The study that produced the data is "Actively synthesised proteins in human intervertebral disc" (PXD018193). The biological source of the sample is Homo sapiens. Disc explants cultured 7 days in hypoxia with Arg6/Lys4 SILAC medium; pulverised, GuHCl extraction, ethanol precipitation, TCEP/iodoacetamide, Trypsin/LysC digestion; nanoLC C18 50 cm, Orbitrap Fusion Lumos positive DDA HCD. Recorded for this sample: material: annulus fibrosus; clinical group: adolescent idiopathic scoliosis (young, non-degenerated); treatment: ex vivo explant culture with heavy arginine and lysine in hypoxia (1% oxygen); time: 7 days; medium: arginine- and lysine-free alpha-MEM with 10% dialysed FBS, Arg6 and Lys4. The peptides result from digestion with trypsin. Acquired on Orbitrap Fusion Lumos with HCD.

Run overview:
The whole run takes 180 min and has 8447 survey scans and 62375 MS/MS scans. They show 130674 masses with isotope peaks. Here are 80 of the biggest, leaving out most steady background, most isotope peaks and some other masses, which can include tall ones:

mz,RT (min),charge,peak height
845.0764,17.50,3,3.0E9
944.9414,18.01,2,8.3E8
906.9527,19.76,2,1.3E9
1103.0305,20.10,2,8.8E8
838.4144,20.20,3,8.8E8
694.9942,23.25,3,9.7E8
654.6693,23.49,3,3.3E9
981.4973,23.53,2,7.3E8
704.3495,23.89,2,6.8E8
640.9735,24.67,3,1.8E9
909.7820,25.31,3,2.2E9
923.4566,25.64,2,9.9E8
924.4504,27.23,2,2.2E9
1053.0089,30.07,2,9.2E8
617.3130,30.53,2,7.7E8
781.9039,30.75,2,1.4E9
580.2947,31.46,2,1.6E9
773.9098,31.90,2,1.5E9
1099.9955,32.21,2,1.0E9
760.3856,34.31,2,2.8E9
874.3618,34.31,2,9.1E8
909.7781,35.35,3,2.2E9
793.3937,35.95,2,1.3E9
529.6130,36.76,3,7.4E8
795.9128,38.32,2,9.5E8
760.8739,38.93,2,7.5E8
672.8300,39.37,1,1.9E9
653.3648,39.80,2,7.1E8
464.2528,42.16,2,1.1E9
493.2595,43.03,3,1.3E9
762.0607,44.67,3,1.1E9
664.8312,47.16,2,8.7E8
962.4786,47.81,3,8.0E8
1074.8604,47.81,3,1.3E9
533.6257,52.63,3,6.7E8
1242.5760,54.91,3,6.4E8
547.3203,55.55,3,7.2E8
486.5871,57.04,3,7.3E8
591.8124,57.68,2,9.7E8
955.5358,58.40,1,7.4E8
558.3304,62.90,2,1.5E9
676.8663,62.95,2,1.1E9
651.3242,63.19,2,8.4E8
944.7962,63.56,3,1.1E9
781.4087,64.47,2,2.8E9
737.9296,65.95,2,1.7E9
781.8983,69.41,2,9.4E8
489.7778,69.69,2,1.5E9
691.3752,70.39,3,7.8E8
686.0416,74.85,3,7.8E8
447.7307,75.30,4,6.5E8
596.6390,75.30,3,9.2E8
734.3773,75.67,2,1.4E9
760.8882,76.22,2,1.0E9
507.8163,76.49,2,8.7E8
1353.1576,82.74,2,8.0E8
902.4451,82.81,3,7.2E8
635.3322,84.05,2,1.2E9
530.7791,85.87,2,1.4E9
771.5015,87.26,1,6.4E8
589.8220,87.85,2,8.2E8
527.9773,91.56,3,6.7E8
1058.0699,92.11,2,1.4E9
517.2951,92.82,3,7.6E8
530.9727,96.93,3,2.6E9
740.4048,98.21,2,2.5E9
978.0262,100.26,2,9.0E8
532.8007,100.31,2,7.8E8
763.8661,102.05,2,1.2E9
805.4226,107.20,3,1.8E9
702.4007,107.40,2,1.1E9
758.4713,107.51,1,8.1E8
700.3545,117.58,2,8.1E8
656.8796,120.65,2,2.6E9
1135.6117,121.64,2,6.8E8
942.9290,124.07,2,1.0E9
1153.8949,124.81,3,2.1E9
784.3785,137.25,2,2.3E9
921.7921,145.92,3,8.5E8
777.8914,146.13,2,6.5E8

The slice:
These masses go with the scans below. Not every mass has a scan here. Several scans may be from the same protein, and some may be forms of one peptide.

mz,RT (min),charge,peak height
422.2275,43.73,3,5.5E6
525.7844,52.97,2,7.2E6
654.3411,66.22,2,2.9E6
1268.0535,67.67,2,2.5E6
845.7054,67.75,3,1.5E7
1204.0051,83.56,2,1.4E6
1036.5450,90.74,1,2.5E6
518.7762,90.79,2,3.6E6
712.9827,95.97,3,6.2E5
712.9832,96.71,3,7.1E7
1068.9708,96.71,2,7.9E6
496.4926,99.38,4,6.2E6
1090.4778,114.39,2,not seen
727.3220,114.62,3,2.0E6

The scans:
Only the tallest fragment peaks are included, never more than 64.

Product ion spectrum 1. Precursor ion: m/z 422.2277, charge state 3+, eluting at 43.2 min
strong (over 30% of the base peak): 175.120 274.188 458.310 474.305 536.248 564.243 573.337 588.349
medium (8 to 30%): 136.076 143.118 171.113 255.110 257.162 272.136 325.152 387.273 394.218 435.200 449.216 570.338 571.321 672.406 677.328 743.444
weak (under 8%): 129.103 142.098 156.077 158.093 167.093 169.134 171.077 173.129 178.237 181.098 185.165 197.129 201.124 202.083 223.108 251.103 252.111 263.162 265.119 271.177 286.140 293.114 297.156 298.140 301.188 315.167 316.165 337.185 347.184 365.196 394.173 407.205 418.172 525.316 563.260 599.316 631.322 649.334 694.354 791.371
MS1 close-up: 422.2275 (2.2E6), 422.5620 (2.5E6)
Match: DRYEINSLVR 0.99
Peak labels: 136.076 -> Imm-Y, 158.093 -> y1-NH3, 173.129 -> internal SL-CO, 175.120 -> y1, 201.124 -> internal SL, 202.083 -> internal NS, 255.110 -> b2-NH3, 257.162 -> y2-NH3, 265.119 -> internal YE-CO, 272.136 -> b2, 274.188 -> y2, 293.114 -> internal YE, 297.156 -> internal INS-H2O, 315.167 -> internal INS, 387.273 -> y3, 407.205 -> a3, 418.172 -> b3-NH3, 435.200 -> b3, 449.216 -> internal RYE, 474.305 -> y4, 536.248 -> a4, 564.243 -> b4, 570.338 -> y5-H2O, 571.321 -> y5-NH3, 588.349 -> y5, 649.334 -> a5, 677.328 -> b5, 791.371 -> b6

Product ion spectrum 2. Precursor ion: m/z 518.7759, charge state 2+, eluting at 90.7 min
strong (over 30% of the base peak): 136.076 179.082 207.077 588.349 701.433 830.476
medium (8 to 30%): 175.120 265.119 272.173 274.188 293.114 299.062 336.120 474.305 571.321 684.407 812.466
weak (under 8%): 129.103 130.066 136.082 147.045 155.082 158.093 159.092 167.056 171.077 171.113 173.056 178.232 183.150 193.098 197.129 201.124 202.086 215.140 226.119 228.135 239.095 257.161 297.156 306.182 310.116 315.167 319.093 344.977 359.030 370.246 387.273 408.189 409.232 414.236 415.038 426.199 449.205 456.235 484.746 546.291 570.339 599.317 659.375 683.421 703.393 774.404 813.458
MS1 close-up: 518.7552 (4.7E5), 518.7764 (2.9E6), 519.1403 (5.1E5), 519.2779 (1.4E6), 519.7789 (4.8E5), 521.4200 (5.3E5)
Against scan 1, this peptide measures about 228.12 Da lighter. The peaks in common include scan 1's y1, y2, y3, y4 and y5. Shifted by that mass: that scan's b3 to 207.077 (b1 here), b4 to 336.120 (b2 here), b5 to 449.205 (b3 here).
Match: [+43.0058]-YEINSLVR 0.85
Peak labels: 136.076 -> Imm-Y, 158.093 -> y1-NH3, 175.120 -> y1, 179.082 -> a1, 201.124 -> internal SL, 207.077 -> b1, 228.135 -> internal IN, 257.161 -> y2-NH3, 274.188 -> y2, 297.156 -> internal INS-H2O, 315.167 -> internal INS, 336.120 -> b2, 370.246 -> y3-NH3, 387.273 -> y3, 414.236 -> internal NSLV, 449.205 -> b3, 474.305 -> y4, 570.339 -> y5-H2O, 571.321 -> y5-NH3, 588.349 -> y5, 683.421 -> y6-H2O, 684.407 -> y6-NH3, 701.433 -> y6, 812.466 -> y7-H2O, 830.476 -> y7

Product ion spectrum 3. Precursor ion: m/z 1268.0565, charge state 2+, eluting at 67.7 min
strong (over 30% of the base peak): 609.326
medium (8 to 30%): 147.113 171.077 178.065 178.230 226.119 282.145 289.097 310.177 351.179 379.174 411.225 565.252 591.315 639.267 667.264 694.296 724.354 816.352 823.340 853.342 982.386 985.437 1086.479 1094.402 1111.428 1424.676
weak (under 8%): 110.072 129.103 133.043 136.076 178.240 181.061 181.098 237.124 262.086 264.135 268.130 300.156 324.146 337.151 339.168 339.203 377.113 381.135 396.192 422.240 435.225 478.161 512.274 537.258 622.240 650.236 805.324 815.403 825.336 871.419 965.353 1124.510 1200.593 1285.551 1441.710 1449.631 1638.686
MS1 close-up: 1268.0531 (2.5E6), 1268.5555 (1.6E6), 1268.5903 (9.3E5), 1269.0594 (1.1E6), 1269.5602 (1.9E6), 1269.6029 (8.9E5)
Match: C[+57.0215]QPSGHWEEPQITC[+57.0215]TDPTTYK 0.99
Peak labels: 110.072 -> Imm-H, 129.103 -> y1-H2O, 133.043 -> a1, 136.076 -> Imm-Y, 147.113 -> y1, 226.119 -> internal QP, 262.086 -> internal TC[+57.0215], 282.145 -> internal PTT-H2O, 289.097 -> b2, 300.156 -> internal PTT, 310.177 -> y2, 324.146 -> internal HW, 339.203 -> internal PQI, 377.113 -> internal C[+57.0215]TD, 379.174 -> internal PSGH, 411.225 -> y3, 478.161 -> internal TC[+57.0215]TD, 512.274 -> y4, 565.252 -> internal PSGHW, 591.315 -> y5-H2O, 609.326 -> y5, 639.267 -> a6, 650.236 -> b6-NH3, 667.264 -> b6, 694.296 -> internal PSGHWE, 724.354 -> y6, 853.342 -> b7, 965.353 -> b8-NH3, 982.386 -> b8, 985.437 -> y8, 1086.479 -> y9, 1094.402 -> b9-NH3, 1111.428 -> b9, 1424.676 -> y12, 1449.631 -> b12

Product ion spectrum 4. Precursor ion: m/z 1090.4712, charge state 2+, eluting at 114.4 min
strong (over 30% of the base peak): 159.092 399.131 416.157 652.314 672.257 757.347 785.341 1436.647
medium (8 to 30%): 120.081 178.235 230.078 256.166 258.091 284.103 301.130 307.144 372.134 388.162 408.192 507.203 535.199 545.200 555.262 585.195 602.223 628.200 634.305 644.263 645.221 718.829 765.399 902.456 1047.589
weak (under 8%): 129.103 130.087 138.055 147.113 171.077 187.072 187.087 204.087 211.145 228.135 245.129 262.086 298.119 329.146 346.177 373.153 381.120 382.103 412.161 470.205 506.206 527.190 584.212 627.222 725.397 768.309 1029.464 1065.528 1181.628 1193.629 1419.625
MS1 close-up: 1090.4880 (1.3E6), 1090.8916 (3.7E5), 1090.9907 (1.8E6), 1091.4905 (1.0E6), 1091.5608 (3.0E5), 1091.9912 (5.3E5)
Match: [+43.0058]-GEWNDVPC[+57.0215]NYHLPFTC[+57.0215]K 0.80
Peak labels: 120.081 -> Imm-F, 129.103 -> y1-H2O, 130.087 -> y1-NH3, 147.113 -> y1, 159.092 -> Imm-W, 211.145 -> internal LP, 230.078 -> b2, 245.129 -> internal PF, 258.091 -> internal PC[+57.0215], 262.086 -> internal TC[+57.0215], 301.130 -> internal WN, 307.144 -> y2, 329.146 -> internal NDV, 346.177 -> internal PFT, 372.134 -> internal PC[+57.0215]N, 388.162 -> a3, 408.192 -> y3, 416.157 -> b3, 506.206 -> internal PFTC[+57.0215], 535.199 -> internal PC[+57.0215]NY, 545.200 -> internal EWND, 555.262 -> y4, 627.222 -> b5-H2O, 628.200 -> b5-NH3, 634.305 -> y5-H2O, 652.314 -> y5, 672.257 -> internal PC[+57.0215]NYH, 718.829 -> y11²⁺, 765.399 -> y6, 785.341 -> internal PC[+57.0215]NYHL, 902.456 -> y7, 1065.528 -> y8, 1419.625 -> y11-NH3, 1436.647 -> y11

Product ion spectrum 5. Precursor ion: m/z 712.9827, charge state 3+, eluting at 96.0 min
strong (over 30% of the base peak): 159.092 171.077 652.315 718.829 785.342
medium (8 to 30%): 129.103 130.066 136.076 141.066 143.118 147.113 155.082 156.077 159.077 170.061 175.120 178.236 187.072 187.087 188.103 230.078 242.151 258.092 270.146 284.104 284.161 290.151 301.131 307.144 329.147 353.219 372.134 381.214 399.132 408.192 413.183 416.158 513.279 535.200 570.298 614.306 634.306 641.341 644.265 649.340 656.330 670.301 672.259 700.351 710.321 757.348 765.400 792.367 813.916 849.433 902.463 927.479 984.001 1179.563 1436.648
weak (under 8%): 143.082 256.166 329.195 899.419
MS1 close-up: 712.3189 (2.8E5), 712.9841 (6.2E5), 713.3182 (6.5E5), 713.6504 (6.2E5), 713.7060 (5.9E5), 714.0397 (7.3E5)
Match: GEWNDVPC[+57.0215]NYHLPFTC[+57.0215]K 0.99
Peak labels: 129.103 -> y1-H2O, 136.076 -> Imm-Y, 147.113 -> y1, 159.077 -> a2, 159.092 -> Imm-W, 187.072 -> b2, 230.078 -> internal ND, 258.092 -> internal PC[+57.0215], 301.131 -> internal WN, 307.144 -> y2, 329.147 -> internal NDV, 372.134 -> internal PC[+57.0215]N, 408.192 -> y3, 416.158 -> internal WND, 535.200 -> internal PC[+57.0215]NY, 634.306 -> y5-H2O, 652.315 -> y5, 670.301 -> y10²⁺, 672.259 -> internal PC[+57.0215]NYH, 710.321 -> y11-NH3²⁺, 718.829 -> y11²⁺, 765.400 -> y6, 785.342 -> internal PC[+57.0215]NYHL, 902.463 -> y7, 1179.563 -> y9, 1436.648 -> y11

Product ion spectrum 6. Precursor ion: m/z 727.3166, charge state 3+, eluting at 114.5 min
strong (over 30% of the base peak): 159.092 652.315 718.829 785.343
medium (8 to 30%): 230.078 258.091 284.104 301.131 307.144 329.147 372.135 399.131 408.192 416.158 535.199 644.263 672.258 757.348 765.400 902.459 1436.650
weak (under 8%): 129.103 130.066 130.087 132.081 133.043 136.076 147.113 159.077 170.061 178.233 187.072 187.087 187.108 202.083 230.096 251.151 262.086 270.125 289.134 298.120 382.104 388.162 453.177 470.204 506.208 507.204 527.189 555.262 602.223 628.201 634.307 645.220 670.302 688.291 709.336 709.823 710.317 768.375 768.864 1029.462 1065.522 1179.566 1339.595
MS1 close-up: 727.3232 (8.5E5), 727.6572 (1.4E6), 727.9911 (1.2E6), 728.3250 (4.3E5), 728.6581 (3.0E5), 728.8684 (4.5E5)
Against scan 5, this peptide measures about 43.00 Da heavier. Recurring here: scan 5's y3, y5, y6, y7, y9, y10²⁺, y11 and y11²⁺. Moved by the same mass: scan 5's b2 to 230.078.
Match: [+43.0058]-GEWNDVPC[+57.0215]NYHLPFTC[+57.0215]K 0.80
Peak labels: 129.103 -> y1-H2O, 130.087 -> y1-NH3, 133.043 -> Imm-C(cam), 136.076 -> Imm-Y, 147.113 -> y1, 159.092 -> Imm-W, 202.083 -> a2, 230.078 -> b2, 230.096 -> internal PC[+57.0215]-CO, 251.151 -> internal HL, 258.091 -> internal PC[+57.0215], 262.086 -> internal TC[+57.0215], 289.134 -> y2-H2O, 301.131 -> internal WN, 307.144 -> y2, 329.147 -> internal NDV, 372.135 -> internal PC[+57.0215]N, 388.162 -> a3, 408.192 -> y3, 416.158 -> b3, 506.208 -> internal PFTC[+57.0215], 535.199 -> internal PC[+57.0215]NY, 555.262 -> y4, 628.201 -> b5-NH3, 634.307 -> y5-H2O, 652.315 -> y5, 670.302 -> y10²⁺, 672.258 -> internal PC[+57.0215]NYH, 709.823 -> y11-H2O²⁺, 710.317 -> y11-NH3²⁺, 718.829 -> y11²⁺, 765.400 -> y6, 785.343 -> internal PC[+57.0215]NYHL, 902.459 -> y7, 1065.522 -> y8, 1179.566 -> y9, 1339.595 -> y10, 1436.650 -> y11

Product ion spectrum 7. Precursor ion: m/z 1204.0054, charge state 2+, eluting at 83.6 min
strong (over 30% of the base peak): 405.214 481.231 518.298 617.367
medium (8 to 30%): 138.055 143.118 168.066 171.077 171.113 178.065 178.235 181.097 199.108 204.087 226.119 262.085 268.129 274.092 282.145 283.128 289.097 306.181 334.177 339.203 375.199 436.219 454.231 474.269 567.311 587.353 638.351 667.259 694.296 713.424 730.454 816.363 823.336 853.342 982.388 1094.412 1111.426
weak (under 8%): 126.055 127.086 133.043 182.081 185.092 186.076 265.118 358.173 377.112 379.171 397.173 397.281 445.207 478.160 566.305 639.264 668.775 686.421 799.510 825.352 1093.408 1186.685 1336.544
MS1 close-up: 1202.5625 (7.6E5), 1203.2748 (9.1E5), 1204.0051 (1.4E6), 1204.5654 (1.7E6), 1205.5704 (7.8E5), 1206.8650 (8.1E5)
Relative to scan 3, the neutral mass is about 128.10 Da lighter. Recurring here: that scan's b2, b6, b7, b8 and b9. Shifted by that mass: scan 3's y3 to 283.128 (y2 here), y5 to 481.231 (y4 here).
Match: C[+57.0215]QPSGHWEEPQITC[+57.0215]TDPTTY 0.90
Peak labels: 133.043 -> a1, 182.081 -> y1, 265.118 -> y2-H2O, 283.128 -> y2, 289.097 -> b2, 481.231 -> y4, 639.264 -> a6, 667.259 -> b6, 668.775 -> b11²⁺, 825.352 -> a7, 853.342 -> b7, 982.388 -> b8, 1093.408 -> b9-H2O, 1094.412 -> b9-NH3, 1111.426 -> b9, 1336.544 -> b11

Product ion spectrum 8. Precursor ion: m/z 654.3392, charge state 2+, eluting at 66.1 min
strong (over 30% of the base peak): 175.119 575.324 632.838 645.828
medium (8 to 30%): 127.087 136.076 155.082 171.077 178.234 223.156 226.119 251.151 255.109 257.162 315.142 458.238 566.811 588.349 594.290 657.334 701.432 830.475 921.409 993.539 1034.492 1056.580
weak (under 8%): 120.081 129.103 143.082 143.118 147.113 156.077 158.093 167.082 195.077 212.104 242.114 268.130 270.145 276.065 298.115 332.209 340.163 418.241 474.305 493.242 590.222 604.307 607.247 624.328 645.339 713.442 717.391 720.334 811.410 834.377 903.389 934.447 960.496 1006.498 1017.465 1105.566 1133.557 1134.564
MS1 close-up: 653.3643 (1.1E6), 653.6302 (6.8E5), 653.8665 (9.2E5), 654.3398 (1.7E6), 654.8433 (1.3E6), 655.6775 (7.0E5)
Against scan 1, this peptide measures about 43.00 Da heavier. Recurring here: scan 1's y1, y4 and y5. Shifted by that mass: scan 1's b2 to 315.142, b4 to 607.247, b5 to 720.334, b6 to 834.377.
Match: [+43.0058]-DRYEINSLVR 0.80
Peak labels: 136.076 -> Imm-Y, 158.093 -> y1-NH3, 175.119 -> y1, 257.162 -> y2-NH3, 298.115 -> b2-NH3, 315.142 -> b2, 474.305 -> y4, 566.811 -> y9-NH3²⁺, 575.324 -> y9²⁺, 588.349 -> y5, 590.222 -> b4-NH3, 607.247 -> b4, 645.339 -> parent-H2O²⁺, 645.828 -> parent-NH3²⁺, 701.432 -> y6, 720.334 -> b5, 830.475 -> y7, 834.377 -> b6, 921.409 -> b7, 993.539 -> y8, 1006.498 -> a8, 1017.465 -> b8-NH3, 1034.492 -> b8, 1105.566 -> a9, 1133.557 -> b9, 1134.564 -> b9 isotope

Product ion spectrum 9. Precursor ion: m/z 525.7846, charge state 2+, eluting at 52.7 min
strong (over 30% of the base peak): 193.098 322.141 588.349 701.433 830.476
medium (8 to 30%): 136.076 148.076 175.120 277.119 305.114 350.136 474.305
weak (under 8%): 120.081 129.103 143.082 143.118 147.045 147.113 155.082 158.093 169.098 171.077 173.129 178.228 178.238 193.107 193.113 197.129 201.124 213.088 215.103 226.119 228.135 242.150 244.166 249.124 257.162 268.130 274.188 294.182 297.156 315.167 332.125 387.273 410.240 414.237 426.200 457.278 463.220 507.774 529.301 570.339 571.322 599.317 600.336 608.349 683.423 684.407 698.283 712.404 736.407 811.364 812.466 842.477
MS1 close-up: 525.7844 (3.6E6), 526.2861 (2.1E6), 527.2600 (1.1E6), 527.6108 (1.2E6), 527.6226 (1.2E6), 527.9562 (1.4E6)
Against scan 2, this peptide measures about 14.02 Da heavier. The peaks in common include that scan's y1, y2, y3, y4, y5, y6 and y7. Moved by the same mass: that scan's b2 to 350.136, b3 to 463.220.
Match: [+57.0215]-YEINSLVR 0.85
Peak labels: 136.076 -> Imm-Y, 158.093 -> y1-NH3, 173.129 -> internal SL-CO, 175.120 -> y1, 193.098 -> a1, 201.124 -> internal SL, 228.135 -> internal IN, 257.162 -> y2-NH3, 274.188 -> y2, 297.156 -> internal INS-H2O, 315.167 -> internal INS, 322.141 -> a2, 332.125 -> b2-H2O, 350.136 -> b2, 387.273 -> y3, 414.237 -> internal NSLV, 457.278 -> y4-NH3, 463.220 -> b3, 474.305 -> y4, 570.339 -> y5-H2O, 571.322 -> y5-NH3, 588.349 -> y5, 683.423 -> y6-H2O, 684.407 -> y6-NH3, 701.433 -> y6, 812.466 -> y7-H2O, 830.476 -> y7

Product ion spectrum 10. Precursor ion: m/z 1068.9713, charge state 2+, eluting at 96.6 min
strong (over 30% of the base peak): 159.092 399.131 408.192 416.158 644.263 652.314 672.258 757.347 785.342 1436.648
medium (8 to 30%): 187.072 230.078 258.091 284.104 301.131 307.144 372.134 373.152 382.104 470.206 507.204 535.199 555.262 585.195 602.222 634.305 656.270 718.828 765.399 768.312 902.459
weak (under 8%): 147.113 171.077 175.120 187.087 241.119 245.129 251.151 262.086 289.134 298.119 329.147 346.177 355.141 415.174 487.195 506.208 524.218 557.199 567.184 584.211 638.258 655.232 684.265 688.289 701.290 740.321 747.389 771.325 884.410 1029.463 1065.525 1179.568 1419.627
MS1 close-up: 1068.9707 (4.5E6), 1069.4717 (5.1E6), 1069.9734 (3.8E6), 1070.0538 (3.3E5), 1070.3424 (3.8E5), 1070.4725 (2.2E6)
The same neutral mass as scan 5, in a different charge state. Shared peaks include scan 5's y2, y3, y5, y6, y7, y9, y11 and y11²⁺.
Match: GEWNDVPC[+57.0215]NYHLPFTC[+57.0215]K 0.99
Peak labels: 147.113 -> y1, 159.092 -> Imm-W, 187.072 -> b2, 230.078 -> internal ND, 245.129 -> internal PF, 251.151 -> internal HL, 258.091 -> internal PC[+57.0215], 262.086 -> internal TC[+57.0215], 289.134 -> y2-H2O, 301.131 -> internal WN, 307.144 -> y2, 329.147 -> internal NDV, 346.177 -> internal PFT, 355.141 -> b3-H2O, 372.134 -> internal PC[+57.0215]N, 373.152 -> b3, 408.192 -> y3, 415.174 -> internal NYH, 416.158 -> internal WND, 487.195 -> b4, 506.208 -> internal PFTC[+57.0215], 535.199 -> internal PC[+57.0215]NY, 555.262 -> y4, 584.211 -> b5-H2O, 585.195 -> b5-NH3, 602.222 -> b5, 634.305 -> y5-H2O, 652.314 -> y5, 672.258 -> internal PC[+57.0215]NYH, 684.265 -> b6-NH3, 701.290 -> b6, 718.828 -> y11²⁺, 747.389 -> y6-H2O, 765.399 -> y6, 785.342 -> internal PC[+57.0215]NYHL, 902.459 -> y7, 1065.525 -> y8, 1179.568 -> y9, 1419.627 -> y11-NH3, 1436.648 -> y11

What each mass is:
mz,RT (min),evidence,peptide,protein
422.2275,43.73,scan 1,DRYEINSLVR,ACAN
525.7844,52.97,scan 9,[+57.0215]-YEINSLVR,ACAN
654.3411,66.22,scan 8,[+43.0058]-DRYEINSLVR (uncertain),"ACAN, if the peptide is right"
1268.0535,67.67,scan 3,C[+57.0215]QPSGHWEEPQITC[+57.0215]TDPTTYK,ACAN
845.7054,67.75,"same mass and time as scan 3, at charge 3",C[+57.0215]QPSGHWEEPQITC[+57.0215]TDPTTYK,ACAN
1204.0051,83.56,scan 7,C[+57.0215]QPSGHWEEPQITC[+57.0215]TDPTTY,ACAN
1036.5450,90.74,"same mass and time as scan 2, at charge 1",[+43.0058]-YEINSLVR,ACAN
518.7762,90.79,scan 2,[+43.0058]-YEINSLVR,ACAN
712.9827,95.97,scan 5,GEWNDVPC[+57.0215]NYHLPFTC[+57.0215]K,ACAN
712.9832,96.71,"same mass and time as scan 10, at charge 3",GEWNDVPC[+57.0215]NYHLPFTC[+57.0215]K,ACAN
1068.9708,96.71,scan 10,GEWNDVPC[+57.0215]NYHLPFTC[+57.0215]K,ACAN
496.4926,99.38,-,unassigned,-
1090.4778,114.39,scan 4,[+43.0058]-GEWNDVPC[+57.0215]NYHLPFTC[+57.0215]K (uncertain),"ACAN, if the peptide is right"
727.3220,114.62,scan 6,[+43.0058]-GEWNDVPC[+57.0215]NYHLPFTC[+57.0215]K (uncertain),"ACAN, if the peptide is right"

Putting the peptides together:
- Scans 1, 2, 3, 5, 7, 9 and 10: 5 peptides of Aggrecan core protein (ACAN, P16112). These scans cover residues 2425-2441, 2464-2473 and 2490-2510 of its 2530 residues. Scans 4, 6 and 8 may belong here too.